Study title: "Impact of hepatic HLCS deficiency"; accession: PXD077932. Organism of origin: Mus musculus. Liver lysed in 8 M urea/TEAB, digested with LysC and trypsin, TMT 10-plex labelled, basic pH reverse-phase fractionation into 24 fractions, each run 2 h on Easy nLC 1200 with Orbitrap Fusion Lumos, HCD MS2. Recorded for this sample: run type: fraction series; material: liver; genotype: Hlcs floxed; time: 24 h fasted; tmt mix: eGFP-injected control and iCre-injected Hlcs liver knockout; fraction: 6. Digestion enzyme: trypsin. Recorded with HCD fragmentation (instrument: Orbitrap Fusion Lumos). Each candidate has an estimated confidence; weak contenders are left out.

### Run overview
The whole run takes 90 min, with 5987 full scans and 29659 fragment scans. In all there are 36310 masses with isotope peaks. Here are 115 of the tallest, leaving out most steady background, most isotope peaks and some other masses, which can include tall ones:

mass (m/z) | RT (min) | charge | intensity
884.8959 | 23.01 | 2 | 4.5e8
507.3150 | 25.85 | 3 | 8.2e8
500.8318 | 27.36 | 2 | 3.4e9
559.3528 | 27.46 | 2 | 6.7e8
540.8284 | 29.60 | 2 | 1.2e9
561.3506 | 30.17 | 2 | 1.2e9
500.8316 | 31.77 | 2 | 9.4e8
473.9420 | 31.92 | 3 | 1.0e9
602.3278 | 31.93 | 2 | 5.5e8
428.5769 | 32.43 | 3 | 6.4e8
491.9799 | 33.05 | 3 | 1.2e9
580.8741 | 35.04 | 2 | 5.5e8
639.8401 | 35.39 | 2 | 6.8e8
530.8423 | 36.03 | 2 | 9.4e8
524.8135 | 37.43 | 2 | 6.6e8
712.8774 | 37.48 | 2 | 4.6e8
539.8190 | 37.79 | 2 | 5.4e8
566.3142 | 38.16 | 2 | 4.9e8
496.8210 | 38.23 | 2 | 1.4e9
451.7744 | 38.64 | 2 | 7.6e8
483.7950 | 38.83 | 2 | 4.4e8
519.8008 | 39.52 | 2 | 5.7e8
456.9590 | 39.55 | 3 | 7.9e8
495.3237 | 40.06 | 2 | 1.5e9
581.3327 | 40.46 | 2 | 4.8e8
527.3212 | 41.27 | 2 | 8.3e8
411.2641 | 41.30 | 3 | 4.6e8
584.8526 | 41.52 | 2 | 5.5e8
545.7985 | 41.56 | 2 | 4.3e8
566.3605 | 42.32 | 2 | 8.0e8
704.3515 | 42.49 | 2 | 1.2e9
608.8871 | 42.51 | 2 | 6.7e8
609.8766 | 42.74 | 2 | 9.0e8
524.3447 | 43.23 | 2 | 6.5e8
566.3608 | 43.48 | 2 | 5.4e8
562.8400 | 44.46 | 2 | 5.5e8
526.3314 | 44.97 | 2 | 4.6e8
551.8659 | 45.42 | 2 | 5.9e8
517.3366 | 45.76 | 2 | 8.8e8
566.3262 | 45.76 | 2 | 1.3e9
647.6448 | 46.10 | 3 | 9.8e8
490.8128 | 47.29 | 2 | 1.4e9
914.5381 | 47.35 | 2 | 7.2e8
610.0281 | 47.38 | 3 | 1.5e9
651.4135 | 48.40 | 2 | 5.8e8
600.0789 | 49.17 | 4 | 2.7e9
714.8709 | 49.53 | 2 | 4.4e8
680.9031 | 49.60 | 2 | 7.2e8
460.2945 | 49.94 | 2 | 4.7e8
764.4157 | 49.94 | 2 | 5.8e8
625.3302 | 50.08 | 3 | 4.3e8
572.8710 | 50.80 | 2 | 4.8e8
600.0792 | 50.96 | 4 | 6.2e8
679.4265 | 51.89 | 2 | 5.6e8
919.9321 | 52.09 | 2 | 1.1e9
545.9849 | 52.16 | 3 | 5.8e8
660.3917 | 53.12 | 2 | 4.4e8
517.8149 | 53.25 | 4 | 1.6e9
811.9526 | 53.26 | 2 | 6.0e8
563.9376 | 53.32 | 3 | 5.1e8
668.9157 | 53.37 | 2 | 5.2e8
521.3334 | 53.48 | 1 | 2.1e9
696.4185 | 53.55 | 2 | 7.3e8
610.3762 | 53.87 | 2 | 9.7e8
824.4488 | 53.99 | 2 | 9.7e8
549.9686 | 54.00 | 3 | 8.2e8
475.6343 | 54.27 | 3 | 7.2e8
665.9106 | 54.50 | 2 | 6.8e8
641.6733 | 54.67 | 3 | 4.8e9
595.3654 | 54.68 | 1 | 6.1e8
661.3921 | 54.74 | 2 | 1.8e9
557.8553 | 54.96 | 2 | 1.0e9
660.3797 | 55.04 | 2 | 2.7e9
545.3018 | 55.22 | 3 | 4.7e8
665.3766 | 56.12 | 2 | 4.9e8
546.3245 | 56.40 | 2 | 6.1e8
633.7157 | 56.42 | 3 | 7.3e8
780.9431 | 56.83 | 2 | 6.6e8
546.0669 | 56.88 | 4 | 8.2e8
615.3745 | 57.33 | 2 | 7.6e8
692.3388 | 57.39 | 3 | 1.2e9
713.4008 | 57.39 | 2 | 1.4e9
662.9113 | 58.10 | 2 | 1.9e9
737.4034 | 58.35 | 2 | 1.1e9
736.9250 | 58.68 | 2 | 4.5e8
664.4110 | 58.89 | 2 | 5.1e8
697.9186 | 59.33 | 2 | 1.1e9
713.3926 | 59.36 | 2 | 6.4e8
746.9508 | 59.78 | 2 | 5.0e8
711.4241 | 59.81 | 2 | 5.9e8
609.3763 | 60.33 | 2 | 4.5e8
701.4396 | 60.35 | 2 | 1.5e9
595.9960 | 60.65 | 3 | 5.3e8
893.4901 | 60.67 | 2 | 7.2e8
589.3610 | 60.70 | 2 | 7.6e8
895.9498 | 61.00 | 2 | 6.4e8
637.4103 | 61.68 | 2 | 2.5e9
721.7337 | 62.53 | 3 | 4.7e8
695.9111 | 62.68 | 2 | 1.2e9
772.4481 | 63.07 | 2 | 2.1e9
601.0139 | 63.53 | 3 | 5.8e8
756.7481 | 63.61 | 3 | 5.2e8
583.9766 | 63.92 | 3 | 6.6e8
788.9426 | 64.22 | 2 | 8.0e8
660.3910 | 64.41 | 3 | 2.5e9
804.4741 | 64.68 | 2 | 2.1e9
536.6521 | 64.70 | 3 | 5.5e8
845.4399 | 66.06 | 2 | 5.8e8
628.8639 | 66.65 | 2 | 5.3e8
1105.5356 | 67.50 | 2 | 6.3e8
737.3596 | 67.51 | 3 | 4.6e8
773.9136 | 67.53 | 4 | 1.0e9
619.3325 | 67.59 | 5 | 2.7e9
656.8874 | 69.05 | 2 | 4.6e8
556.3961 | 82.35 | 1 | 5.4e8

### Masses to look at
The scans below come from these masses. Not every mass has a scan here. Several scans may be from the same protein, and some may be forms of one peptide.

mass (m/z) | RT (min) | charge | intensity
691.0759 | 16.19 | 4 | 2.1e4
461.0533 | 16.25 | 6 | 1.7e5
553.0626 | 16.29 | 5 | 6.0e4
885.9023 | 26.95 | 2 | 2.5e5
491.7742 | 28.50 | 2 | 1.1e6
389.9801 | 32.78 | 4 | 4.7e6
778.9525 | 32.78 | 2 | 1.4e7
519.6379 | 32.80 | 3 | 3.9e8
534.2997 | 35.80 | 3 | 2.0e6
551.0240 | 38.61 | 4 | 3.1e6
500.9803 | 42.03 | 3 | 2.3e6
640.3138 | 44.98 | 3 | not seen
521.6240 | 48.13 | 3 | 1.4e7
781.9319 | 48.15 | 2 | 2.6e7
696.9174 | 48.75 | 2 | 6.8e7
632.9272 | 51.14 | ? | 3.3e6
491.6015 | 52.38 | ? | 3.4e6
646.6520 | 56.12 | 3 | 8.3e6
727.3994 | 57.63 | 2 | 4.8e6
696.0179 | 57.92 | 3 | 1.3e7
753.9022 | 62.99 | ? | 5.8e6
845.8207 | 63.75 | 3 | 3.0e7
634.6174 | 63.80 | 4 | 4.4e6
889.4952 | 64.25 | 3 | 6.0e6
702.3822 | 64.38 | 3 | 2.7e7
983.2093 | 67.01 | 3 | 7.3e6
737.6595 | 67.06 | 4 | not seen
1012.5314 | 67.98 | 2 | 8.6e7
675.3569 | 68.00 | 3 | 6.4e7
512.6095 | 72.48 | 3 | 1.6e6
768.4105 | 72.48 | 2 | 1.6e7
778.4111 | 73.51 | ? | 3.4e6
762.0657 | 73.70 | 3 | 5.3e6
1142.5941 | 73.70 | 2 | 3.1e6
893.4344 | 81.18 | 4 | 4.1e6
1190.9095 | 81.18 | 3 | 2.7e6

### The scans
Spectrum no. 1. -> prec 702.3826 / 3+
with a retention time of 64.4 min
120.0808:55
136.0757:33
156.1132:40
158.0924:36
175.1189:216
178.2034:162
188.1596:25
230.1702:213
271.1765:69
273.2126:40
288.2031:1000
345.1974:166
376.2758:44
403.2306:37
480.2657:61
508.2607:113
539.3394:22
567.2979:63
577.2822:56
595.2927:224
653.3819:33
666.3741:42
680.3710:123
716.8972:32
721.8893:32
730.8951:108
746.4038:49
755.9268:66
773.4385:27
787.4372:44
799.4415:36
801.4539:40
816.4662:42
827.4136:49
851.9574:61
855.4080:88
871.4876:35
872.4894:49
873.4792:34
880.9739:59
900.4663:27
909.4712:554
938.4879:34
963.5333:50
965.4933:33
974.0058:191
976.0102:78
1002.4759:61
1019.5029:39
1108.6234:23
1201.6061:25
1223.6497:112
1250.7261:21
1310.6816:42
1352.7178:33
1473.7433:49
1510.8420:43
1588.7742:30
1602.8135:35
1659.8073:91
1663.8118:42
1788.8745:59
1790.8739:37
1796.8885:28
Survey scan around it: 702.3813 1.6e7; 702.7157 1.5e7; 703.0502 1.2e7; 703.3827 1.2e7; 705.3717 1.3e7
Candidates, best first:
  [TMT6plex]-DYSPYFK[TMT6plex]TIEDLR 0.99
Source protein: Keratin, type I cytoskeletal 16 (KRT16, P08779, Homo sapiens) (or a close relative), a common contaminant
Matched peaks: 175.12 = y1, 288.20 = y2, 403.23 = y3, 746.40 = y6, 1250.73 = y8, 1510.84 = y10, 755.93 = y10^2+, 799.44 = y11^2+, 880.97 = y12^2+, 345.20 = b1, 508.26 = b2, 595.29 = b3, 855.41 = b5, 1002.48 = b6, 680.37 = b7^2+, 730.90 = b8^2+, 787.44 = b9^2+, 851.96 = b10^2+, 909.47 = b11^2+, 158.09 = y1-NH3, 271.18 = y2-NH3, 577.28 = b3-H2O, 721.89 = b8-H2O^2+, 900.47 = b11-H2O^2+, 480.27 = a2, 567.30 = a3, 827.41 = a5, 120.08 = F immonium, 136.08 = Y immonium, 230.17 = intact tag

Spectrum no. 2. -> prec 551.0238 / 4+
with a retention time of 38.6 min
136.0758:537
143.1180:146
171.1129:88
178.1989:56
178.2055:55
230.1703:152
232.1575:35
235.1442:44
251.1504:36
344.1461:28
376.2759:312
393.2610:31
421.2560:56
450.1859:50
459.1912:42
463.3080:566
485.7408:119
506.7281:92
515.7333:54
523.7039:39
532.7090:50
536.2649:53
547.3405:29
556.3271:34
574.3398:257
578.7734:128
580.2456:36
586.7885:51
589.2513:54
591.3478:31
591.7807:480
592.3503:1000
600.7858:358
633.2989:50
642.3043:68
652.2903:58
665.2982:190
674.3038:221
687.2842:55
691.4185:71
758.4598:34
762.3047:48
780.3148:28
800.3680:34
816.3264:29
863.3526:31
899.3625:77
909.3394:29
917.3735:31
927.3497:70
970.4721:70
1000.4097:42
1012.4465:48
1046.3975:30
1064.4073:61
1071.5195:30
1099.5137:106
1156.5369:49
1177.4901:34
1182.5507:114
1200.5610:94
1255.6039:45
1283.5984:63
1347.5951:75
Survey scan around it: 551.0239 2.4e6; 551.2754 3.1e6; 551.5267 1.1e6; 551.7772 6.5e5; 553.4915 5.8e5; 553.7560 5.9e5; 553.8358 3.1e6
Candidates, best first:
  AVIHYRDDETM[Oxidation]YVESK[TMT6plex] 0.99
Source protein: Actin-related protein 2/3 complex subunit 2 (Arpc2, Q9CVB6)
Matched peaks: 376.28 = y1, 463.31 = y2, 232.16 = y2^2+, 592.35 = y3, 691.42 = y4, 171.11 = b2, 421.26 = b4, 970.47 = b8, 485.74 = b8^2+, 1099.51 = b9, 1200.56 = b10, 600.79 = b10^2+, 1347.60 = b11, 674.30 = b11^2+, 574.34 = y3-H2O, 1182.55 = b10-H2O, 591.78 = b10-H2O^2+, 1283.60 = b11-CH4SO, 665.30 = b11-H2O^2+, 143.12 = a2, 393.26 = a4, 1071.52 = a9, 251.15 = internal IH, 136.08 = Y immonium, 230.17 = intact tag

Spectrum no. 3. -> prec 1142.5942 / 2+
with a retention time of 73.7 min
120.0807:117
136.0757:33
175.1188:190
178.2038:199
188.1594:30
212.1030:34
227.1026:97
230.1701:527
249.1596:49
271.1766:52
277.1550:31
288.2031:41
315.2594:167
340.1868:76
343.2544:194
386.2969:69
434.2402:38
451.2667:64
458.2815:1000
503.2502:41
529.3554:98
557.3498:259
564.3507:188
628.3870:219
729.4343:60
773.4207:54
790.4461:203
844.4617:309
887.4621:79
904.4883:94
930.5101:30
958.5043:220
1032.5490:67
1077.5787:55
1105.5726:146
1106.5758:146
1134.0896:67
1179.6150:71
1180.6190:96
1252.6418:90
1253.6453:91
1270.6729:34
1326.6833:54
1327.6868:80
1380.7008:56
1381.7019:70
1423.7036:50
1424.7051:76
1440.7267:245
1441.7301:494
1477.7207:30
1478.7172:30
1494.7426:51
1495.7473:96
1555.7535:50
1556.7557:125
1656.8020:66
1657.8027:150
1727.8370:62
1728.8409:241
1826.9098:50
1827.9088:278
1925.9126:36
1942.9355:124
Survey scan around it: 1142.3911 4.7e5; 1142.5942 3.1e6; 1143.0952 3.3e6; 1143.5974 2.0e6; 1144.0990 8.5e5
Candidates, best first:
  [TMT6plex]-LDVATDNFFQNPELYIR 0.99
Source protein: DCN1-like protein 1 (Dcun1d1, Q9QZ73)
Matched peaks: 175.12 = y1, 288.20 = y2, 451.27 = y3, 564.35 = y4, 790.45 = y6, 904.49 = y7, 1032.55 = y8, 1179.62 = y9, 1326.68 = y10, 1440.73 = y11, 1555.75 = y12, 1656.80 = y13, 1727.84 = y14, 1826.91 = y15, 343.25 = b1, 458.28 = b2, 557.35 = b3, 628.39 = b4, 729.43 = b5, 844.46 = b6, 958.50 = b7, 1105.57 = b8, 1252.64 = b9, 1380.70 = b10, 1494.74 = b11, 271.18 = y2-NH3, 434.24 = y3-NH3, 773.42 = y6-NH3, 887.46 = y7-NH3, 1423.70 = y11-NH3, 1477.72 = b11-NH3, 315.26 = a1, 529.36 = a3, 930.51 = a7, 1077.58 = a8, 1134.09 = precursor-NH3^2+, 212.10 = internal NP, 227.10 = internal PE, 249.16 = internal LY-CO, 277.16 = internal LY, 340.19 = internal PEL, 503.25 = internal PELY, 120.08 = F immonium, 136.08 = Y immonium, 230.17 = intact tag, 1106.58 = b8 isotope, 1180.62 = y9 isotope, 1253.65 = b9 isotope, 1327.69 = y10 isotope, 1381.70 = b10 isotope, 1424.71 = y11-NH3 isotope, 1478.72 = b11-NH3 isotope

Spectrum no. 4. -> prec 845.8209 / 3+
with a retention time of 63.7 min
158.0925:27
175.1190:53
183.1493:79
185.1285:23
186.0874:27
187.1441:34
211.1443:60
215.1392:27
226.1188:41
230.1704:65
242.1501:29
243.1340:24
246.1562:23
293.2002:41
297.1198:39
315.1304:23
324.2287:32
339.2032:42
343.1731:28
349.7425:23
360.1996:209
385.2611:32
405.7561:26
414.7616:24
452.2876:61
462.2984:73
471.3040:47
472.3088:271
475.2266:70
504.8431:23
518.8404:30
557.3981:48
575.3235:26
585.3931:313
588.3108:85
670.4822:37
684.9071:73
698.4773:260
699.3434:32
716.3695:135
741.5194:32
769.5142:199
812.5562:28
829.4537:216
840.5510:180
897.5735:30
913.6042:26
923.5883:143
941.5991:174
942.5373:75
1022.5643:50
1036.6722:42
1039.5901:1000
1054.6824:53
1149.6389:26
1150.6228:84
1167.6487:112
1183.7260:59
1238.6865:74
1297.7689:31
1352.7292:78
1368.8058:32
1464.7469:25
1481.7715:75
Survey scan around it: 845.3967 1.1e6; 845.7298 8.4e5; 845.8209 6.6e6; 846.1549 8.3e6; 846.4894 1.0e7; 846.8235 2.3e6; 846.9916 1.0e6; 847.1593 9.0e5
Candidates, best first:
  NK[TMT6plex]IIAATIENAQPILQIDNAR 0.90
  K[TMT6plex]NIIAATIENAQPILQIDNAR 0.10
Two adjacent residues could be the other way round.
Source protein: Keratin, type I cytoskeletal 16 (KRT16, P08779, Homo sapiens) (or a close relative), a common contaminant
Matched peaks, taking the likeliest candidate: 175.12 = y1, 246.16 = y2, 360.20 = y3, 475.23 = y4, 588.31 = y5, 716.37 = y6, 829.45 = y7, 942.54 = y8, 1039.59 = y9, 1167.65 = y10, 1238.69 = y11, 1352.73 = y12, 1481.77 = y13, 472.31 = b2, 585.39 = b3, 293.20 = b3^2+, 698.48 = b4, 349.74 = b4^2+, 769.51 = b5, 385.26 = b5^2+, 840.55 = b6, 941.60 = b7, 471.30 = b7^2+, 1054.68 = b8, 1183.73 = b9, 1297.77 = b10, 1368.81 = b11, 684.91 = b11^2+, 158.09 = y1-NH3, 343.17 = y3-NH3, 699.34 = y6-NH3, 1022.56 = y9-NH3, 1149.64 = y10-H2O, 1150.62 = y10-NH3, 575.32 = y10-H2O^2+, 1464.75 = y13-NH3, 923.59 = b7-H2O, 462.30 = b7-H2O^2+, 1036.67 = b8-H2O, 518.84 = b8-H2O^2+, 557.40 = a3, 670.48 = a4, 741.52 = a5, 812.56 = a6, 913.60 = a7, 183.15 = internal PI-CO, 185.13 = internal IA, 186.09 = internal NA, 187.14 = internal TI-CO, 211.14 = internal PI, 215.14 = internal TI, 226.12 = internal QP, 242.15 = internal LQ, 243.13 = internal IE, 297.12 = internal ENA-H2O, 315.13 = internal ENA, 324.23 = internal PIL, 339.20 = internal QPI, 452.29 = internal QPIL, 230.17 = intact tag

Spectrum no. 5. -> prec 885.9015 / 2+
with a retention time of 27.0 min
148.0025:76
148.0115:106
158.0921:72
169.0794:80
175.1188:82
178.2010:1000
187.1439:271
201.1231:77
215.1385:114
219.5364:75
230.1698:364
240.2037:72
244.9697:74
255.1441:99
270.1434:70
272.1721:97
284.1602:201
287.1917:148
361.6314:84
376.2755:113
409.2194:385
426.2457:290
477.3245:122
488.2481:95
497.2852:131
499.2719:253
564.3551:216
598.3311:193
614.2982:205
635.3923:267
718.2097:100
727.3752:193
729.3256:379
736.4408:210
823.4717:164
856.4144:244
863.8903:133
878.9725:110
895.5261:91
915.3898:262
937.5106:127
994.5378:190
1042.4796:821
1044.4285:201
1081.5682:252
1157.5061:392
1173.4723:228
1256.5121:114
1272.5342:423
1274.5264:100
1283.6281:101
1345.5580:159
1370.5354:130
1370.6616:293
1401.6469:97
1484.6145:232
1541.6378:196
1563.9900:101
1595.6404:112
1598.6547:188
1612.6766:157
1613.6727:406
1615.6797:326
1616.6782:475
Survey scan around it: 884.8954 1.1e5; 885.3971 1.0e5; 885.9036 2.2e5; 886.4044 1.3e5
Candidates, best first:
  [TMT6plex]-GPDDDGEEETAPGPR 0.99
Source protein: Protein tweety homolog 3 (Ttyh3, Q6P5F7)
Matched peaks: 175.12 = y1, 272.17 = y2, 426.25 = y4, 497.29 = y5, 598.33 = y6, 727.38 = y7, 856.41 = y8, 1042.48 = y10, 1157.51 = y11, 1272.53 = y12, 1484.61 = y14, 287.19 = b1, 499.27 = b3, 614.30 = b4, 729.33 = b5, 915.39 = b7, 1044.43 = b8, 1173.47 = b9, 1274.53 = b10, 1345.56 = b11, 158.09 = y1-NH3, 255.14 = y2-NH3, 409.22 = y4-NH3, 1370.54 = y13-NH3, 1256.51 = b10-H2O, 270.14 = internal TAP, 230.17 = intact tag

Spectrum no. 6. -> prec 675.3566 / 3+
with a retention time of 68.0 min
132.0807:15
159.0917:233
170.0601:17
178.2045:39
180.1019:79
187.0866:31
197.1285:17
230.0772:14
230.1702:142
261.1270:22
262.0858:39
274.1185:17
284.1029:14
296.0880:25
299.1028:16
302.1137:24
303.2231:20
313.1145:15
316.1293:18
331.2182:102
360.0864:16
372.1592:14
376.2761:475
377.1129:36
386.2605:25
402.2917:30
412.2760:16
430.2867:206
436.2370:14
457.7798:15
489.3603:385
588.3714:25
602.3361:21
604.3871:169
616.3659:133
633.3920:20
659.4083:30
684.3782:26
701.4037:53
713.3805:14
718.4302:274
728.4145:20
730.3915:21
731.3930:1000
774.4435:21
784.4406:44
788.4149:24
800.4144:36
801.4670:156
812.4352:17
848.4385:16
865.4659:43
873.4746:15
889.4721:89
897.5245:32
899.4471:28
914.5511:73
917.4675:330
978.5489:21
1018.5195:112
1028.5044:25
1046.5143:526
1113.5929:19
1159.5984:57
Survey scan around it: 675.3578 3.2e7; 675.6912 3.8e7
Candidates, best first:
  [TMT6plex]-TVWDWELM[Oxidation]NDIK[TMT6plex] 0.99
Source protein: Endoplasmin (Hsp90b1, P08113)
Matched peaks: 376.28 = y1, 489.36 = y2, 604.39 = y3, 718.43 = y4, 865.47 = y5, 978.55 = y6, 331.22 = b1, 430.29 = b2, 616.37 = b3, 731.39 = b4, 917.47 = b5, 1046.51 = b6, 1159.60 = b7, 701.40 = y4-NH3, 801.47 = y5-CH4SO, 848.44 = y5-NH3, 914.55 = y6-CH4SO, 412.28 = b2-H2O, 713.38 = b4-H2O, 1028.50 = b6-H2O, 303.22 = a1, 402.29 = a2, 588.37 = a3, 889.47 = a5, 1018.52 = a6, 230.08 = internal ND, 261.13 = internal LM[Oxidation], 262.09 = internal M[Oxidation]N, 274.12 = internal WD-CO, 302.11 = internal WD, 316.13 = internal WE, 377.11 = internal M[Oxidation]ND, 159.09 = W immonium, 230.17 = intact tag

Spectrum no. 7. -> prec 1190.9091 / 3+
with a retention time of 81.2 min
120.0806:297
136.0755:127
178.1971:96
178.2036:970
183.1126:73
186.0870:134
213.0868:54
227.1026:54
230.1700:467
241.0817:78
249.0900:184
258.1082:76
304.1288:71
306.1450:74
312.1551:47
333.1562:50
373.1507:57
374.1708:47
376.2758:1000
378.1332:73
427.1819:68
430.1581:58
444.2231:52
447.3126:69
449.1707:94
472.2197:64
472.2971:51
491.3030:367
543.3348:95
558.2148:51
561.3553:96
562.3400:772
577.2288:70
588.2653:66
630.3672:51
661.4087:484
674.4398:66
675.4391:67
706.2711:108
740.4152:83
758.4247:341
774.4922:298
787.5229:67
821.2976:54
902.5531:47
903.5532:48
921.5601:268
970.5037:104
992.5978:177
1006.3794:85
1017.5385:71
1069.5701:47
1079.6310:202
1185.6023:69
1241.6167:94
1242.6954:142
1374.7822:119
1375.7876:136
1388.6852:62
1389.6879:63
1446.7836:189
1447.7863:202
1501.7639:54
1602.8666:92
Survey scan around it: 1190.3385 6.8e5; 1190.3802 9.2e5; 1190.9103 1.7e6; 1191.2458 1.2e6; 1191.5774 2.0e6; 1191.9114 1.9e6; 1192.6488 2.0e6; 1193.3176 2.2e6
Candidates, best first:
  M[Oxidation]TEAQEDGQSTSELIGQFGVGFYSAFLVADK[TMT6plex] 0.99
Source protein: Endoplasmin (Hsp90b1, P08113)
Matched peaks: 376.28 = y1, 491.30 = y2, 562.34 = y3, 661.41 = y4, 774.49 = y5, 921.56 = y6, 992.60 = y7, 1079.63 = y8, 1242.70 = y9, 1446.78 = y11, 1602.87 = y13, 249.09 = b2, 378.13 = b3, 449.17 = b4, 577.23 = b5, 706.27 = b6, 821.30 = b7, 1006.38 = b9, 903.55 = y6-H2O, 186.09 = internal GQ, 258.11 = internal QE, 306.15 = internal SAF, 333.16 = internal GQF, 430.16 = internal QEDG, 120.08 = F immonium, 136.08 = Y immonium, 230.17 = intact tag, 1447.79 = y11 isotope

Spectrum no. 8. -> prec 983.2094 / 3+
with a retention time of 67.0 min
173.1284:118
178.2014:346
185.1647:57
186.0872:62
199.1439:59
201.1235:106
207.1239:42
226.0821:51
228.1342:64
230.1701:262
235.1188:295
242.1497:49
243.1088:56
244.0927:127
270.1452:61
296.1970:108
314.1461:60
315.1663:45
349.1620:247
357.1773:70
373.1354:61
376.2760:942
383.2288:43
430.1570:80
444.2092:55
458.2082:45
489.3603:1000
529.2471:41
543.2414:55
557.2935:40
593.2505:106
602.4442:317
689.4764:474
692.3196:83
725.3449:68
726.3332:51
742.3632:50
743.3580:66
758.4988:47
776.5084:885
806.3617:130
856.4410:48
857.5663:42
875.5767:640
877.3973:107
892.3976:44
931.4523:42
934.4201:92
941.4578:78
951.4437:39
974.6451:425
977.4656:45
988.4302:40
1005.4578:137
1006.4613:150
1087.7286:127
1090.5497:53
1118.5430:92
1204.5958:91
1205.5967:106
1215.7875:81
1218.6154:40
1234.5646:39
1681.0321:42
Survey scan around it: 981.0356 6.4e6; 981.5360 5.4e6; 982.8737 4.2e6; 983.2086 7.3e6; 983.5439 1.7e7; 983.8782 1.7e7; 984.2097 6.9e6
Candidates, best first:
  LSLNEEGIPHNPM[Oxidation]VNAGAIVVSSLIK[TMT6plex] 0.95
Source protein: Glutaminase liver isoform, mitochondrial (Gls2, Q571F8)
Matched peaks: 376.28 = y1, 489.36 = y2, 602.44 = y3, 689.48 = y4, 776.51 = y5, 875.58 = y6, 974.65 = y7, 1087.73 = y8, 1215.79 = y10, 201.12 = b2, 557.29 = b5, 743.36 = b7, 856.44 = b8, 1090.55 = b10, 1204.60 = b11, 758.50 = y5-H2O, 857.57 = y6-H2O, 296.20 = b3-H2O, 725.34 = b7-H2O, 726.33 = b7-NH3, 173.13 = a2, 186.09 = internal NA, 199.14 = internal VV, 207.12 = internal PH-CO, 226.08 = internal NE-H2O, 228.13 = internal LN, 235.12 = internal PH, 242.15 = internal GAI, 243.11 = internal NAG, 244.09 = internal NE, 314.15 = internal NAGA, 315.17 = internal SLN, 349.16 = internal PHN, 357.18 = internal LNE, 373.14 = internal NEE, 430.16 = internal NEEG, 444.21 = internal SLNE, 458.21 = internal NPM[Oxidation]V, 529.25 = internal PM[Oxidation]VNA, 593.25 = internal PHNPM[Oxidation], 692.32 = internal PHNPM[Oxidation]V, 230.17 = intact tag, 1205.60 = b11 isotope

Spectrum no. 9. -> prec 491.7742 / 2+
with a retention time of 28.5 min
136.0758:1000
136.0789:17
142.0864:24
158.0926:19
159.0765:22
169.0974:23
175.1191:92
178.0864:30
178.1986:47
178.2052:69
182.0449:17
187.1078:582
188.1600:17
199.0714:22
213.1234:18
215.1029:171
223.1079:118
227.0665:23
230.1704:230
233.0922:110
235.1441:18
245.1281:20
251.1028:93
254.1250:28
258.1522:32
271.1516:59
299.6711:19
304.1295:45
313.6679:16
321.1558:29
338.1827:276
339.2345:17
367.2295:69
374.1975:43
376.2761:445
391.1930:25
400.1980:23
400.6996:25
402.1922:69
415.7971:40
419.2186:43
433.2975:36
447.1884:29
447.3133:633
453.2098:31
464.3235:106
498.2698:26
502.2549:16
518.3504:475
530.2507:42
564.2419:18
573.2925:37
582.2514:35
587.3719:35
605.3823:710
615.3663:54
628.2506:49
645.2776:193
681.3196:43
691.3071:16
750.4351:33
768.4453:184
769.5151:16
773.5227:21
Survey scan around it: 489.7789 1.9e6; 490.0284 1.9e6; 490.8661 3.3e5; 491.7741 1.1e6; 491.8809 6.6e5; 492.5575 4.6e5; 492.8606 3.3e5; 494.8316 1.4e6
Candidates, best first:
  DVYSAAK[TMT6plex] 0.98
Source protein: Influenza virus NS1A-binding protein homolog (Ivns1abp, Q920Q8)
Matched peaks: 376.28 = y1, 447.31 = y2, 518.35 = y3, 605.38 = y4, 768.45 = y5, 215.10 = b2, 587.37 = y4-H2O, 750.44 = y5-H2O, 447.19 = b4-H2O, 187.11 = a2, 159.08 = internal SA, 223.11 = internal YS-CO, 233.09 = internal YS-H2O, 251.10 = internal YS, 136.08 = Y immonium, 230.17 = intact tag

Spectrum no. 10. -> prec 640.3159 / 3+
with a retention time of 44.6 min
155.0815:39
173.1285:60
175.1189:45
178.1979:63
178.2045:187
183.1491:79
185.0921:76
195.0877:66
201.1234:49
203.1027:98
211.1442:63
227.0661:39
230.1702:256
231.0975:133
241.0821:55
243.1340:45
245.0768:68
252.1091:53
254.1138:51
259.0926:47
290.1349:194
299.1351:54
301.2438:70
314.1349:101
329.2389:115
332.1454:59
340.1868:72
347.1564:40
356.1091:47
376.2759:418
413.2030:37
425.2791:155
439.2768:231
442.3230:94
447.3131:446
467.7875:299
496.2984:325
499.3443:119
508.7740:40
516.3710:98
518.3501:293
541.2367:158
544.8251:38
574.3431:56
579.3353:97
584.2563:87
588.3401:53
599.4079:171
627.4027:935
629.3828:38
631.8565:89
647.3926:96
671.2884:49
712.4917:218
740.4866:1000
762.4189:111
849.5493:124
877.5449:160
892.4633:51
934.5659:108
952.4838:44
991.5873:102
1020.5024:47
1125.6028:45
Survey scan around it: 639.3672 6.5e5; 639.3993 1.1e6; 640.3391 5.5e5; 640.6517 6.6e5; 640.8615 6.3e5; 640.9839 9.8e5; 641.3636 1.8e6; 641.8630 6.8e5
Candidates, best first:
  TETVEEPLEEDEAAK[TMT6plex] 0.99
Source protein: Endoplasmin (Hsp90b1, P08113)
Matched peaks: 376.28 = y1, 447.31 = y2, 518.35 = y3, 647.39 = y4, 762.42 = y5, 1020.50 = y7, 231.10 = b2, 332.15 = b3, 629.38 = y4-H2O, 314.13 = b3-H2O, 413.20 = b4-H2O, 671.29 = b6-H2O, 203.10 = a2, 340.19 = internal EPL, 584.26 = internal PLEED, 230.17 = intact tag

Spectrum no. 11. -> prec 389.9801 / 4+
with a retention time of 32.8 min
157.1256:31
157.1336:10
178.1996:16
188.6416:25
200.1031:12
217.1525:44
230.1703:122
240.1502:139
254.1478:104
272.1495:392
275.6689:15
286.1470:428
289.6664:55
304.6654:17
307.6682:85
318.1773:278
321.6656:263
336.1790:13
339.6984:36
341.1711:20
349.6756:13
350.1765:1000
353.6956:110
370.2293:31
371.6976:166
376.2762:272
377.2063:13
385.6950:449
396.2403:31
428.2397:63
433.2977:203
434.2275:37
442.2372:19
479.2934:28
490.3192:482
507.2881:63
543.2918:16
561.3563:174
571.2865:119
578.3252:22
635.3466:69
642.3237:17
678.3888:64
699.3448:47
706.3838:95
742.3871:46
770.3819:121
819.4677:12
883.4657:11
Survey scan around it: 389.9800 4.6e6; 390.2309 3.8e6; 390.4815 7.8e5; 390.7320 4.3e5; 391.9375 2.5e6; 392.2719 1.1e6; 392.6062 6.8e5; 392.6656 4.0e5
Candidates, best first:
  [TMT6plex]-M[Oxidation]GHAGAIIAGGK[TMT6plex] 0.99
Source protein: Succinate--CoA ligase [ADP/GDP-forming] subunit alpha, mitochondrial (Suclg1, Q9WUM5)
Matched peaks: 376.28 = y1, 188.64 = y1^2+, 433.30 = y2, 217.15 = y2^2+, 490.32 = y3, 561.36 = y4, 377.21 = b1, 434.23 = b2, 571.29 = b3, 286.15 = b3^2+, 642.32 = b4, 321.67 = b4^2+, 699.34 = b5, 350.18 = b5^2+, 770.38 = b6, 385.70 = b6^2+, 883.47 = b7, 442.24 = b7^2+, 370.23 = b2-CH4SO, 507.29 = b3-CH4SO, 578.33 = b4-CH4SO, 635.35 = b5-CH4SO, 341.17 = b5-H2O^2+, 706.38 = b6-CH4SO, 819.47 = b7-CH4SO, 543.29 = a3, 742.39 = a6, 200.10 = internal AGA, 230.17 = intact tag

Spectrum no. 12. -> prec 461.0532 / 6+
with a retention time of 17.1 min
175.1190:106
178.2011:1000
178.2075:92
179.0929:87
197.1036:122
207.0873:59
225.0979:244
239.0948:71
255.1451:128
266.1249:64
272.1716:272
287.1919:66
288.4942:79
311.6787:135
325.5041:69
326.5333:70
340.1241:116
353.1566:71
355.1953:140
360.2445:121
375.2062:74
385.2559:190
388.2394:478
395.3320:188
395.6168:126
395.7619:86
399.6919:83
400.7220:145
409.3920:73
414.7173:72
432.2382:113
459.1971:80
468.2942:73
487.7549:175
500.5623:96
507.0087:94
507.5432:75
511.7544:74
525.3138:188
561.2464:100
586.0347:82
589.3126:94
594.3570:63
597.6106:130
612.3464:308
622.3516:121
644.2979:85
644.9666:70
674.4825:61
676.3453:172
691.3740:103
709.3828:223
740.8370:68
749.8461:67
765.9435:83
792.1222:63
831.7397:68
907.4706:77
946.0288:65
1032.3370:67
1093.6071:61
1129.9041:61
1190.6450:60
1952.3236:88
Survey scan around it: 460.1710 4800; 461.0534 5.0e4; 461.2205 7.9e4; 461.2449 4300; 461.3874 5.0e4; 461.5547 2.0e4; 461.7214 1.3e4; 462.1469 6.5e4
Candidates, best first:
  [TMT6plex]-GTPHSHQPQHSDHDASHSGM[Oxidation]LPR 0.99
Source protein: Glutaminase liver isoform, mitochondrial (Gls2, Q571F8)
Matched peaks: 175.12 = y1, 272.17 = y2, 385.26 = y3, 589.31 = y5, 676.35 = y6, 287.19 = b1, 388.24 = b2, 622.35 = b4, 311.68 = b4^2+, 709.38 = b5, 355.20 = b5^2+, 487.75 = b7^2+, 325.50 = b7^3+, 597.61 = b14^3+, 255.15 = y2-NH3, 468.29 = y4-CH4SO, 525.31 = y5-CH4SO, 612.35 = y6-CH4SO, 907.47 = y9-CH4SO, 691.37 = b5-H2O, 414.72 = b6-H2O^2+, 360.24 = a2, 594.36 = a4, 340.12 = internal HSD, 353.16 = internal SHQ

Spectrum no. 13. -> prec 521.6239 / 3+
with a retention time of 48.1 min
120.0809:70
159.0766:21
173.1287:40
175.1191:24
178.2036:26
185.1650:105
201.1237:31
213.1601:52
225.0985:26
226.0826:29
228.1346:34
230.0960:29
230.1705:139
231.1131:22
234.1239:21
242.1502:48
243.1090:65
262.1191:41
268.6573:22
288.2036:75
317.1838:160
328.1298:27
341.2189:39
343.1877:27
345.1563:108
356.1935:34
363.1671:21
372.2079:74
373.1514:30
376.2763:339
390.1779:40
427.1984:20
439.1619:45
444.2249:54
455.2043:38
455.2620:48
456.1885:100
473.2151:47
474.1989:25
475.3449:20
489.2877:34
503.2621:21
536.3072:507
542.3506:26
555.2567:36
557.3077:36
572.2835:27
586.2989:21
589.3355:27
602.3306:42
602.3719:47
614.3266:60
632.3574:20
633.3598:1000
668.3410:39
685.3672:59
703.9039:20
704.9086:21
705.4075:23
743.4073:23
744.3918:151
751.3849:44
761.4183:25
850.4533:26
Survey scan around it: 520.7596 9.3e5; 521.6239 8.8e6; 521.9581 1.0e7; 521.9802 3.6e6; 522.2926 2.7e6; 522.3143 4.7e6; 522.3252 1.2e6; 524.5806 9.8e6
Candidates, best first:
  VLQNFTVQPC[Carbamidomethyl]K[TMT6plex] 0.99
Source protein: Cytochrome P450 3A13 (Cyp3a13, Q64464)
Matched peaks: 376.28 = y1, 536.31 = y2, 268.66 = y2^2+, 633.36 = y3, 317.18 = y3^2+, 761.42 = y4, 213.16 = b2, 341.22 = b3, 455.26 = b4, 602.33 = b5, 743.41 = y4-H2O, 744.39 = y4-NH3, 685.37 = b6-H2O, 185.17 = a2, 173.13 = internal TV-CO, 201.12 = internal TV, 228.13 = internal VQ, 234.12 = internal NF-CO, 242.15 = internal LQ, 243.11 = internal QN, 262.12 = internal NF, 345.16 = internal NFT-H2O, 356.19 = internal LQN, 363.17 = internal NFT, 390.18 = internal QNF, 503.26 = internal LQNF, 120.08 = F immonium, 230.17 = intact tag

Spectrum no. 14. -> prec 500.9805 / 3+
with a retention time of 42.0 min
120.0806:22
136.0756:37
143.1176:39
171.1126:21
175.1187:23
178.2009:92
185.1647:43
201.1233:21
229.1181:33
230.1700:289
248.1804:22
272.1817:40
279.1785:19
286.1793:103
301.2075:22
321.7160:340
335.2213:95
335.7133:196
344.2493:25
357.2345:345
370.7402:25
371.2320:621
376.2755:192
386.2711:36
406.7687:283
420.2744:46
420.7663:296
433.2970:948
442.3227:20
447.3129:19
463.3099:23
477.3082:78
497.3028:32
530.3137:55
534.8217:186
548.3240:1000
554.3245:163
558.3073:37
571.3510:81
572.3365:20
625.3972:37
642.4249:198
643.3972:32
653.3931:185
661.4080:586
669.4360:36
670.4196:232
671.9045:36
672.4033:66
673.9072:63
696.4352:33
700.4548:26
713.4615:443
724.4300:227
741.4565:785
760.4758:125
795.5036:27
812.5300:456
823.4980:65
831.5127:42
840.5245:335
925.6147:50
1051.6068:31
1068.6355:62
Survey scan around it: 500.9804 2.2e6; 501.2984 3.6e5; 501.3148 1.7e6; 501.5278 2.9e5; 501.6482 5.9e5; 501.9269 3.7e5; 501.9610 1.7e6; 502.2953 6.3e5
Candidates, best first:
  [TMT6plex]-RGAGVAVLDGK[TMT6plex] 0.99
Source protein: Influenza virus NS1A-binding protein homolog (Ivns1abp, Q920Q8)
Matched peaks: 376.28 = y1, 433.30 = y2, 548.32 = y3, 661.41 = y4, 760.48 = y5, 831.51 = y6, 386.27 = b1, 571.35 = b4, 286.18 = b4^2+, 670.42 = b5, 335.71 = b5^2+, 741.46 = b6, 371.23 = b6^2+, 840.52 = b7, 420.77 = b7^2+, 477.31 = b8^2+, 1068.64 = b9, 534.82 = b9^2+, 530.31 = y3-H2O, 643.40 = y4-H2O, 497.30 = b3-NH3, 554.32 = b4-NH3, 653.39 = b5-NH3, 724.43 = b6-NH3, 823.50 = b7-NH3, 1051.61 = b9-NH3, 642.42 = a5, 713.46 = a6, 812.53 = a7, 143.12 = internal VA-CO, 171.11 = internal VA, 201.12 = internal LD-CO, 229.12 = internal LD, 230.17 = intact tag

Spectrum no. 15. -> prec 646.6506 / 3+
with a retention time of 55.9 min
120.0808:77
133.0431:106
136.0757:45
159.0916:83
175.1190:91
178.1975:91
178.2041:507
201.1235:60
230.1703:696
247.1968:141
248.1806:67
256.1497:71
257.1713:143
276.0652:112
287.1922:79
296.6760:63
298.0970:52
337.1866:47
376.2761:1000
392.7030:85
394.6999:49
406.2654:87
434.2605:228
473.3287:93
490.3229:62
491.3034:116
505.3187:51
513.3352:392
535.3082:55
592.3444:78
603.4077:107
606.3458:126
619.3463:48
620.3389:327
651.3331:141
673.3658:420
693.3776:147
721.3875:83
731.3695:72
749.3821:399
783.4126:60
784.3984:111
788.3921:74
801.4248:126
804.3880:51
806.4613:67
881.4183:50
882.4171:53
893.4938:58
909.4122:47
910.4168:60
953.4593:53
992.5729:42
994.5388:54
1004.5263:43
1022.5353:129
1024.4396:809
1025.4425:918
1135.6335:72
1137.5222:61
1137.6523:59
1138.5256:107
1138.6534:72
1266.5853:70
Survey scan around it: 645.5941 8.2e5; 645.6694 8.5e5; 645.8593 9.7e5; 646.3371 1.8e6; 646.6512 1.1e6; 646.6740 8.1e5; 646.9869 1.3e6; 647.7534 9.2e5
Candidates, best first:
  [TMT6plex]-GFWEC[Carbamidomethyl]DIQC[Carbamidomethyl]HK[TMT6plex] 0.99
Source protein: Cytochrome P450 3A13 (Cyp3a13, Q64464)
Matched peaks: 376.28 = y1, 513.34 = y2, 257.17 = y2^2+, 673.37 = y3, 337.19 = y3^2+, 801.42 = y4, 287.19 = b1, 434.26 = b2, 620.34 = b3, 749.38 = b4, 909.41 = b5, 1024.44 = b6, 1137.52 = b7, 783.41 = y4-H2O, 784.40 = y4-NH3, 392.70 = y4-NH3^2+, 731.37 = b4-H2O, 406.27 = a2, 592.34 = a3, 721.39 = a4, 881.42 = a5, 276.07 = internal C[Carbamidomethyl]D, 298.10 = internal C[Carbamidomethyl]H, 120.08 = F immonium, 133.04 = C(cam) immonium, 159.09 = W immonium, 230.17 = intact tag, 882.42 = a5 isotope, 1025.44 = b6 isotope

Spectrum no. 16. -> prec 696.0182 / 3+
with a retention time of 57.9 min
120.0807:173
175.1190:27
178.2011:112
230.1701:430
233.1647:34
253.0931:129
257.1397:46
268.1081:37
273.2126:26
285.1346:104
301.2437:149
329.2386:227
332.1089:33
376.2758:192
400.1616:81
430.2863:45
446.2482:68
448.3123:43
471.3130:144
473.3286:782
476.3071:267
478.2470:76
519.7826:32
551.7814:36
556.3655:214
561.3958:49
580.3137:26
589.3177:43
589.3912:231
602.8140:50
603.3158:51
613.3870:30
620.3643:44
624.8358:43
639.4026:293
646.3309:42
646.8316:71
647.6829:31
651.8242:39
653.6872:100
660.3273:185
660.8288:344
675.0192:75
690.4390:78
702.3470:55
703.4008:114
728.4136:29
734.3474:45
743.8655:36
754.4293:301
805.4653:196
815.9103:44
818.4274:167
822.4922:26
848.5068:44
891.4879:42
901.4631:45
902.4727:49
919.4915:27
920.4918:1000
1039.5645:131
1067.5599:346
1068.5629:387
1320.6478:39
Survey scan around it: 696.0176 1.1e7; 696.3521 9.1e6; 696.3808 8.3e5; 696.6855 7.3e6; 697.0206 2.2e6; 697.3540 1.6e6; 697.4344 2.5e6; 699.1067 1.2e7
Candidates, best first:
  [TMT6plex]-VFITDDFHDM[Oxidation]M[Oxidation]PK[TMT6plex] 0.99
Source protein: Endoplasmin (Hsp90b1, P08113)
Matched peaks: 376.28 = y1, 473.33 = y2, 620.36 = y3, 329.24 = b1, 476.31 = b2, 589.39 = b3, 690.44 = b4, 805.47 = b5, 920.49 = b6, 1067.56 = b7, 602.81 = b8^2+, 660.33 = b9^2+, 556.37 = y3-CH4SO, 703.40 = y4-CH4SO, 818.43 = y5-CH4SO, 301.24 = a1, 448.31 = a2, 561.40 = a3, 1039.56 = a7, 253.09 = internal HD, 257.14 = internal FH-CO, 285.13 = internal FH, 332.11 = internal TDD, 400.16 = internal DFH, 120.08 = F immonium, 230.17 = intact tag, 603.32 = b8^2+ isotope, 1068.56 = b7 isotope

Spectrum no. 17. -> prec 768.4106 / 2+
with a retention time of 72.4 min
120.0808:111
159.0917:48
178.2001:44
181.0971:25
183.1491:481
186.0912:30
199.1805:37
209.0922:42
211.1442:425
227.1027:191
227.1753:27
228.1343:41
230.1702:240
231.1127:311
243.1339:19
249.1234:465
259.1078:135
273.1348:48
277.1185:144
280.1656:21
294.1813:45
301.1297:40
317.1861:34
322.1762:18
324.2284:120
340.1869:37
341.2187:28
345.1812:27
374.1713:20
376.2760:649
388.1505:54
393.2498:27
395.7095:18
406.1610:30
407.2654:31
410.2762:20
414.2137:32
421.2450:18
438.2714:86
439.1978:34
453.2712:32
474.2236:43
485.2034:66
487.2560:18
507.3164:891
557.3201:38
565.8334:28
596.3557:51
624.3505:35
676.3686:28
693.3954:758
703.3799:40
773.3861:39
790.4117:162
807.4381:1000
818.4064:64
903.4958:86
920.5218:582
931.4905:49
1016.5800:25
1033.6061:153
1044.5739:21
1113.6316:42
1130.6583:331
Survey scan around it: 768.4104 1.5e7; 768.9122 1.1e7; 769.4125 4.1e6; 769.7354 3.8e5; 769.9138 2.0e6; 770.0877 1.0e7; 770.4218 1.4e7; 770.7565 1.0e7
Candidates, best first:
  EFEPLLNWMK[TMT6plex] 0.99
Source protein: Endoplasmin (Hsp90b1, P08113)
Matched peaks: 376.28 = y1, 507.32 = y2, 693.40 = y3, 807.44 = y4, 920.52 = y5, 1033.61 = y6, 1130.66 = y7, 565.83 = y7^2+, 277.12 = b2, 406.16 = b3, 676.37 = y3-NH3, 790.41 = y4-NH3, 903.50 = y5-NH3, 1016.58 = y6-NH3, 1113.63 = y7-NH3, 557.32 = y7-NH3^2+, 259.11 = b2-H2O, 388.15 = b3-H2O, 485.20 = b4-H2O, 249.12 = a2, 183.15 = internal PL-CO, 199.18 = internal LL-CO, 209.09 = internal EP-H2O, 211.14 = internal PL, 227.10 = internal EP, 227.18 = internal LL, 228.13 = internal LN, 273.13 = internal NW-CO, 301.13 = internal NW, 322.18 = internal EPL-H2O, 324.23 = internal PLL, 340.19 = internal EPL, 341.22 = internal LLN, 374.17 = internal FEP, 414.21 = internal LNW, 438.27 = internal PLLN, 453.27 = internal EPLL, 487.26 = internal FEPL, 624.35 = internal PLLNW, 120.08 = F immonium, 159.09 = W immonium, 230.17 = intact tag

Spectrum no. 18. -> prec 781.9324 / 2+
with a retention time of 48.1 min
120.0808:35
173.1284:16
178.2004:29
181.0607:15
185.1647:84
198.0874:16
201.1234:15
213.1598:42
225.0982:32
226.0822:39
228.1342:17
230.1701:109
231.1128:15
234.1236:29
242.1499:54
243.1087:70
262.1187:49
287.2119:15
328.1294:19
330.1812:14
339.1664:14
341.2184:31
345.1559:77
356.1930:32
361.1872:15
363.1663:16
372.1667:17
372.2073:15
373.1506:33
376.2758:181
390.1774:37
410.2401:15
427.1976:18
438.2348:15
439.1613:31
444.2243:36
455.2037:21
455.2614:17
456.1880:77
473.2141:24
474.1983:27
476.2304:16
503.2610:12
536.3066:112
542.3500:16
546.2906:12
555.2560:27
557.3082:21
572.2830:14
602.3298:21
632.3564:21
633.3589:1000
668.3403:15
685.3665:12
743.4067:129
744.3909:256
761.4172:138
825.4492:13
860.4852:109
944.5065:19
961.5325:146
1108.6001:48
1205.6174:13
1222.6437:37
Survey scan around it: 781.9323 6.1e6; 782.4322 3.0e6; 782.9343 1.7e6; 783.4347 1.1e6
Same neutral mass as scan 13, in a different charge state and at about the same time. Recurring here: that scan's b2, b3, b4, b5, y1, y2, y3 and y4.
Candidates, best first:
  VLQNFTVQPC[Carbamidomethyl]K[TMT6plex] 0.99
Source protein: Cytochrome P450 3A13 (Cyp3a13, Q64464)
Matched peaks: 376.28 = y1, 536.31 = y2, 633.36 = y3, 761.42 = y4, 860.49 = y5, 961.53 = y6, 1108.60 = y7, 1222.64 = y8, 213.16 = b2, 341.22 = b3, 455.26 = b4, 602.33 = b5, 743.41 = y4-H2O, 744.39 = y4-NH3, 944.51 = y6-NH3, 546.29 = y7-NH3^2+, 1205.62 = y8-NH3, 438.23 = b4-NH3, 685.37 = b6-H2O, 185.16 = a2, 173.13 = internal TV-CO, 201.12 = internal TV, 228.13 = internal VQ, 234.12 = internal NF-CO, 242.15 = internal LQ, 243.11 = internal QN, 262.12 = internal NF, 345.16 = internal NFT-H2O, 356.19 = internal LQN, 363.17 = internal NFT, 390.18 = internal QNF, 503.26 = internal LQNF, 120.08 = F immonium, 230.17 = intact tag

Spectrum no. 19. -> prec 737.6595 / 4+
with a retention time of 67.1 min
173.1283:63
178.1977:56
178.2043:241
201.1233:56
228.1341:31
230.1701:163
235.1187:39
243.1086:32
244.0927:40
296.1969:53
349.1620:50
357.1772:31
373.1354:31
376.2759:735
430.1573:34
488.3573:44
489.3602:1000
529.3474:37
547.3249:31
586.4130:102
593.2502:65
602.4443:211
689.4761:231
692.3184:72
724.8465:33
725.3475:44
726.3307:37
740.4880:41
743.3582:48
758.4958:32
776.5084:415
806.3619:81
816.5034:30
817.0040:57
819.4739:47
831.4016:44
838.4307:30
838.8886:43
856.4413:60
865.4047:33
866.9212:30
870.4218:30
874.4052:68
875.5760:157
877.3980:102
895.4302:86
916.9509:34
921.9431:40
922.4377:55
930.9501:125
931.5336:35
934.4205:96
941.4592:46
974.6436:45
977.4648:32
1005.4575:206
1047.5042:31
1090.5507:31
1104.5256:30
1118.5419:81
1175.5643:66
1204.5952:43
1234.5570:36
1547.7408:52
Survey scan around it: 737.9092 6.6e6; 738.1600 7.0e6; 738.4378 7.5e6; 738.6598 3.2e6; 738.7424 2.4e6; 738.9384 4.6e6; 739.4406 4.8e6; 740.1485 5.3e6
The same neutral mass as scan 8, in a different charge state and at about the same time. Shared peaks include that scan's b11, y1, y2, y3, y4, y5, y6 and y7.
Candidates, best first:
  LSLNEEGIPHNPM[Oxidation]VNAGAIVVSSLIK[TMT6plex] 0.95
Source protein: Glutaminase liver isoform, mitochondrial (Gls2, Q571F8)
Matched peaks: 376.28 = y1, 489.36 = y2, 602.44 = y3, 689.48 = y4, 776.51 = y5, 875.58 = y6, 974.64 = y7, 201.12 = b2, 743.36 = b7, 856.44 = b8, 1090.55 = b10, 1204.60 = b11, 724.85 = b13^2+, 1547.74 = b14, 831.40 = b15^2+, 866.92 = b16^2+, 895.43 = b17^2+, 930.95 = b18^2+, 758.50 = y5-H2O, 296.20 = b3-H2O, 725.35 = b7-H2O, 726.33 = b7-NH3, 838.43 = b8-H2O, 921.94 = b18-H2O^2+, 922.44 = b18-NH3^2+, 173.13 = a2, 228.13 = internal LN, 235.12 = internal PH, 243.11 = internal NAG, 244.09 = internal NE, 349.16 = internal PHN, 357.18 = internal LNE, 373.14 = internal NEE, 430.16 = internal NEEG, 593.25 = internal PHNPM[Oxidation], 692.32 = internal PHNPM[Oxidation]V, 230.17 = intact tag

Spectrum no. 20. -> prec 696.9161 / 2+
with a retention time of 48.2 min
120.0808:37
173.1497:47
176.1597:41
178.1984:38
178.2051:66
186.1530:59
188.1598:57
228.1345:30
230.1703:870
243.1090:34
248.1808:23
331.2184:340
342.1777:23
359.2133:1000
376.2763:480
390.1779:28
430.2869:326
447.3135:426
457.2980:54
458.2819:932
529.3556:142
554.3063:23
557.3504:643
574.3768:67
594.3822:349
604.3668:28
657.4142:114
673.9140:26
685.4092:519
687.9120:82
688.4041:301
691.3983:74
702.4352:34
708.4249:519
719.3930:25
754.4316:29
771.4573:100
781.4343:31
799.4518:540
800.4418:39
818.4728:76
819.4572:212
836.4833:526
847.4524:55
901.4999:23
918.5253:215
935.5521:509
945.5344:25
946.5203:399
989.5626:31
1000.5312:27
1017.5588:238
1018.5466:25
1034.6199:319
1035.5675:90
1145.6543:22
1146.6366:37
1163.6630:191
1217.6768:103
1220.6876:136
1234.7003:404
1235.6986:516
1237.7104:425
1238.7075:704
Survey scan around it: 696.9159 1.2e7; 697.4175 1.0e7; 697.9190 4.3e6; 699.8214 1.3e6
Candidates, best first:
  [TMT6plex]-EVVQNFAK[TMT6plex] 0.99
Source protein: Coactosin-like protein (Cotl1, Q9CQI6)
Matched peaks: 376.28 = y1, 447.31 = y2, 594.38 = y3, 708.42 = y4, 836.48 = y5, 935.55 = y6, 1034.62 = y7, 359.21 = b1, 458.28 = b2, 557.35 = b3, 685.41 = b4, 799.45 = b5, 946.52 = b6, 1017.56 = b7, 691.40 = y4-NH3, 819.46 = y5-NH3, 918.53 = y6-NH3, 781.43 = b5-H2O, 1000.53 = b7-NH3, 331.22 = a1, 430.29 = a2, 529.36 = a3, 657.41 = a4, 771.46 = a5, 989.56 = a7, 687.91 = precursor-H2O^2+, 688.40 = precursor-NH3^2+, 228.13 = internal VQ, 243.11 = internal QN, 342.18 = internal VQN, 390.18 = internal QNF, 120.08 = F immonium, 230.17 = intact tag

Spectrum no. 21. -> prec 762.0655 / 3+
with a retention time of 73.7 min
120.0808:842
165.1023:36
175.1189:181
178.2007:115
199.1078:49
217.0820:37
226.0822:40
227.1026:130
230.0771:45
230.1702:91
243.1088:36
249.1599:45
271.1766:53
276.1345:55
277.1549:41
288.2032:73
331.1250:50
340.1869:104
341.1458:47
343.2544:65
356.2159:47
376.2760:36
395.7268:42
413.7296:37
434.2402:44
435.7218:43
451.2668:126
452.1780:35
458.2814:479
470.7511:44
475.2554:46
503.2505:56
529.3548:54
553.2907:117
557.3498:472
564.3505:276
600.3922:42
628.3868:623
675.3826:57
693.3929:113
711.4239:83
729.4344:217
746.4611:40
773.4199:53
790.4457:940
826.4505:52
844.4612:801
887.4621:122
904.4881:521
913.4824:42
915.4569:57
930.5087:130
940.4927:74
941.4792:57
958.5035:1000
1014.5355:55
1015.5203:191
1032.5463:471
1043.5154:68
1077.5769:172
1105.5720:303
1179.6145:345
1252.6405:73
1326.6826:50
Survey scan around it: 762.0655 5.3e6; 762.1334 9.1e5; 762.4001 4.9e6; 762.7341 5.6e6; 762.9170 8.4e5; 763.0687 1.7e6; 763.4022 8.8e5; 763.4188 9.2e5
The same neutral mass as scan 3, at another charge and at about the same time. Recurring here: that scan's y2, y3, y4, y6, y7, y8, y9 and y10.
Candidates, best first:
  [TMT6plex]-LDVATDNFFQNPELYIR 0.99
Source protein: DCN1-like protein 1 (Dcun1d1, Q9QZ73)
Matched peaks: 175.12 = y1, 288.20 = y2, 451.27 = y3, 564.35 = y4, 693.39 = y5, 790.45 = y6, 395.73 = y6^2+, 904.49 = y7, 1032.55 = y8, 1179.61 = y9, 1326.68 = y10, 343.25 = b1, 458.28 = b2, 557.35 = b3, 628.39 = b4, 729.43 = b5, 844.46 = b6, 958.50 = b7, 1105.57 = b8, 1252.64 = b9, 271.18 = y2-NH3, 434.24 = y3-NH3, 675.38 = y5-H2O, 773.42 = y6-NH3, 887.46 = y7-NH3, 1014.54 = y8-H2O, 1015.52 = y8-NH3, 711.42 = b5-H2O, 826.45 = b6-H2O, 940.49 = b7-H2O, 941.48 = b7-NH3, 529.35 = a3, 600.39 = a4, 930.51 = a7, 1077.58 = a8, 199.11 = internal PE-CO, 217.08 = internal TD, 227.10 = internal PE, 230.08 = internal DN, 243.11 = internal QN, 249.16 = internal LY-CO, 276.13 = internal FQ, 277.15 = internal LY, 331.13 = internal TDN, 340.19 = internal PEL, 341.15 = internal NPE, 503.25 = internal PELY, 120.08 = F immonium, 230.17 = intact tag

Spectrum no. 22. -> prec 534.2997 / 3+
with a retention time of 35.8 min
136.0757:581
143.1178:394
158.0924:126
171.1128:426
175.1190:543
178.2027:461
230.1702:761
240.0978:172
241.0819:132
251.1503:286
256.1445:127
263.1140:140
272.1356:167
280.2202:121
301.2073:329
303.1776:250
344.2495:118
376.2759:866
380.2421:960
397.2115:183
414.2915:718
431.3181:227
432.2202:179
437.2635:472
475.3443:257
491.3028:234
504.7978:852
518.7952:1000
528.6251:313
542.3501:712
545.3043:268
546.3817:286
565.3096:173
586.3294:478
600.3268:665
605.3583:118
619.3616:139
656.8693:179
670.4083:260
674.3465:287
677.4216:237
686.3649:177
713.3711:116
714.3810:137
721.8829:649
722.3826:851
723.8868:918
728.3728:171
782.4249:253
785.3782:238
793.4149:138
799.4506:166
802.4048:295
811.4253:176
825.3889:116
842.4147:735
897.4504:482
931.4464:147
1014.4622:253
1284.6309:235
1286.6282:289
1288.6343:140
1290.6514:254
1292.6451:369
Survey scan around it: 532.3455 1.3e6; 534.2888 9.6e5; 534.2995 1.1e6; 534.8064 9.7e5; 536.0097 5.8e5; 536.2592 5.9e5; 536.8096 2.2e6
Candidates, best first:
  [TMT6plex]-K[TMT6plex]GDNYYLNR 0.99
Source protein: Phenylalanine--tRNA ligase, mitochondrial (Fars2, Q99M01)
Matched peaks: 175.12 = y1, 565.31 = y4, 728.37 = y5, 842.41 = y6, 1014.46 = y8, 380.24 = b3^2+, 437.26 = b4^2+, 518.80 = b5^2+, 600.33 = b6^2+, 656.87 = b7^2+, 158.09 = y1-NH3, 272.14 = y2-NH3, 825.39 = y6-NH3, 528.63 = precursor-NH3^3+, 136.08 = Y immonium, 230.17 = intact tag

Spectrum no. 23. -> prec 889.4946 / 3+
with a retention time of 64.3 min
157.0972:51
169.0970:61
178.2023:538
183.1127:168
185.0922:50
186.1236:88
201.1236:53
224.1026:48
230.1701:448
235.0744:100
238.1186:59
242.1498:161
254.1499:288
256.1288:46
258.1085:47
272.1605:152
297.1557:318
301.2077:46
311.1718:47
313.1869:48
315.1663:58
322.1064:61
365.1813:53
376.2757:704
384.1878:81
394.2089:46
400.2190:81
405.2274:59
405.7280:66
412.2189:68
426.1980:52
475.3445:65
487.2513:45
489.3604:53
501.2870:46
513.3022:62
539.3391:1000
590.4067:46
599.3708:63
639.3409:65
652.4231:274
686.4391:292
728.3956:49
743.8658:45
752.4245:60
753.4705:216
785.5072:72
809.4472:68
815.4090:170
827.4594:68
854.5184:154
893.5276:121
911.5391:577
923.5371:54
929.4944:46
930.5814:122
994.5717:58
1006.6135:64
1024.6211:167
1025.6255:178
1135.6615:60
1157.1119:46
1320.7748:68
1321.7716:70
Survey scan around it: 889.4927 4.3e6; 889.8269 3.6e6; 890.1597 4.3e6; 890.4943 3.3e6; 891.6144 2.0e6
Candidates, best first:
  ISALQSAGVVVSM[Oxidation]SPAQLGTTIYK[TMT6plex] 0.98
Source protein: Succinate--CoA ligase [ADP/GDP-forming] subunit alpha, mitochondrial (Suclg1, Q9WUM5)
Matched peaks: 376.28 = y1, 539.34 = y2, 652.42 = y3, 753.47 = y4, 854.52 = y5, 911.54 = y6, 1024.62 = y7, 1320.77 = y10, 201.12 = b2, 272.16 = b3, 513.30 = b5, 728.40 = b8, 827.46 = b9, 893.53 = y6-H2O, 1006.61 = y7-H2O, 1135.66 = y8-NH3, 183.11 = b2-H2O, 254.15 = b3-H2O, 809.45 = b9-H2O, 157.10 = internal GV, 169.10 = internal PA, 185.09 = internal SP, 235.07 = internal SM[Oxidation], 238.12 = internal SPA-H2O, 242.15 = internal LQ, 256.13 = internal SPA, 297.16 = internal PAQ, 313.19 = internal ALQ, 315.17 = internal SAGV, 322.11 = internal SM[Oxidation]S, 384.19 = internal SPAQ, 400.22 = internal SALQ, 230.17 = intact tag, 1025.63 = y7 isotope, 1321.77 = y10 isotope

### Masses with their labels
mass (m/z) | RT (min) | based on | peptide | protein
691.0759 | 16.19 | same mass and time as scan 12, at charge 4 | [TMT6plex]-GTPHSHQPQHSDHDASHSGM[Oxidation]LPR | Gls2
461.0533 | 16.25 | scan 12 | [TMT6plex]-GTPHSHQPQHSDHDASHSGM[Oxidation]LPR | Gls2
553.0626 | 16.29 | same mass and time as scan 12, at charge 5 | [TMT6plex]-GTPHSHQPQHSDHDASHSGM[Oxidation]LPR | Gls2
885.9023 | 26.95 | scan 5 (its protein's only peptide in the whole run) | [TMT6plex]-GPDDDGEEETAPGPR | Ttyh3 (rests on one peptide)
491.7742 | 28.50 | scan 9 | DVYSAAK[TMT6plex] | Ivns1abp
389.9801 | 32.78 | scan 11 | [TMT6plex]-M[Oxidation]GHAGAIIAGGK[TMT6plex] | Suclg1
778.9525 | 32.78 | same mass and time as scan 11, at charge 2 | [TMT6plex]-M[Oxidation]GHAGAIIAGGK[TMT6plex] | Suclg1
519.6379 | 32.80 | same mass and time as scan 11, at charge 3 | [TMT6plex]-M[Oxidation]GHAGAIIAGGK[TMT6plex] | Suclg1
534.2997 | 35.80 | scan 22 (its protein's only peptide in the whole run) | [TMT6plex]-K[TMT6plex]GDNYYLNR | Fars2 (rests on one peptide)
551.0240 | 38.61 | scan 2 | AVIHYRDDETM[Oxidation]YVESK[TMT6plex] | Arpc2
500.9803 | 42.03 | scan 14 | [TMT6plex]-RGAGVAVLDGK[TMT6plex] | Ivns1abp
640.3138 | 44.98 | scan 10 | TETVEEPLEEDEAAK[TMT6plex] | Hsp90b1
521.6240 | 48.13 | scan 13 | VLQNFTVQPC[Carbamidomethyl]K[TMT6plex] | Cyp3a13
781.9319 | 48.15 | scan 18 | VLQNFTVQPC[Carbamidomethyl]K[TMT6plex] | Cyp3a13
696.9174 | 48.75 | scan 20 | [TMT6plex]-EVVQNFAK[TMT6plex] | Cotl1
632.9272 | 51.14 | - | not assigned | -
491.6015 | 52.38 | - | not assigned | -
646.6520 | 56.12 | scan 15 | [TMT6plex]-GFWEC[Carbamidomethyl]DIQC[Carbamidomethyl]HK[TMT6plex] | Cyp3a13
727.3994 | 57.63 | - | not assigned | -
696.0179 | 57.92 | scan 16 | [TMT6plex]-VFITDDFHDM[Oxidation]M[Oxidation]PK[TMT6plex] | Hsp90b1
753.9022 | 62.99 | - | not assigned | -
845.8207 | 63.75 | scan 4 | NK[TMT6plex]IIAATIENAQPILQIDNAR | KRT16 of Homo sapiens (or a close relative), a contaminant
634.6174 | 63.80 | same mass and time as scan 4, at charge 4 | NK[TMT6plex]IIAATIENAQPILQIDNAR | KRT16 of Homo sapiens (or a close relative), a contaminant
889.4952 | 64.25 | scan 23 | ISALQSAGVVVSM[Oxidation]SPAQLGTTIYK[TMT6plex] | Suclg1
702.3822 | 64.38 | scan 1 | [TMT6plex]-DYSPYFK[TMT6plex]TIEDLR | KRT16 of Homo sapiens (or a close relative), a contaminant
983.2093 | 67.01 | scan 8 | LSLNEEGIPHNPM[Oxidation]VNAGAIVVSSLIK[TMT6plex] | Gls2
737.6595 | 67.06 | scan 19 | LSLNEEGIPHNPM[Oxidation]VNAGAIVVSSLIK[TMT6plex] | Gls2
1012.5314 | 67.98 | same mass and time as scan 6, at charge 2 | [TMT6plex]-TVWDWELM[Oxidation]NDIK[TMT6plex] | Hsp90b1
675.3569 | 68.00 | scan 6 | [TMT6plex]-TVWDWELM[Oxidation]NDIK[TMT6plex] | Hsp90b1
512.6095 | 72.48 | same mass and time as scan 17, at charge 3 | EFEPLLNWMK[TMT6plex] | Hsp90b1
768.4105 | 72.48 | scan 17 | EFEPLLNWMK[TMT6plex] | Hsp90b1
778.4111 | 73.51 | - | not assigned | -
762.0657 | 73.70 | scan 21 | [TMT6plex]-LDVATDNFFQNPELYIR | Dcun1d1
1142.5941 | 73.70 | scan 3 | [TMT6plex]-LDVATDNFFQNPELYIR | Dcun1d1
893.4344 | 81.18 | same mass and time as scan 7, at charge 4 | M[Oxidation]TEAQEDGQSTSELIGQFGVGFYSAFLVADK[TMT6plex] | Hsp90b1
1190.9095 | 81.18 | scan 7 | M[Oxidation]TEAQEDGQSTSELIGQFGVGFYSAFLVADK[TMT6plex] | Hsp90b1

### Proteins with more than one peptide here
- Scans 1 and 4: 2 peptides of Keratin, type I cytoskeletal 16 (KRT16, P08779, Homo sapiens), a common contaminant. These scans cover residues 163-196 of its 473 residues.
- Scans 6, 7, 10, 16 and 17: 5 peptides of Endoplasmin (Hsp90b1, P08113). These scans cover residues 178-208, 286-300, 329-340, 416-428 and 614-623 of its 802 residues.
- Scans 8, 12 and 19: 2 peptides of Glutaminase liver isoform, mitochondrial (Gls2, Q571F8). These scans cover residues 49-71 and 254-279 of its 602 residues.
- Scans 9 and 14: 2 peptides of Influenza virus NS1A-binding protein homolog (Ivns1abp, Q920Q8). These scans cover residues 104-110 and 550-560 of its 642 residues.
- Scans 11 and 23: 2 peptides of Succinate--CoA ligase [ADP/GDP-forming] subunit alpha, mitochondrial (Suclg1, Q9WUM5). These scans cover residues 297-308 and 315-338 of its 346 residues.
- Scans 13, 15 and 18: 2 peptides of Cytochrome P450 3A13 (Cyp3a13, Q64464). These scans cover residues 56-66 and 459-469 of its 503 residues.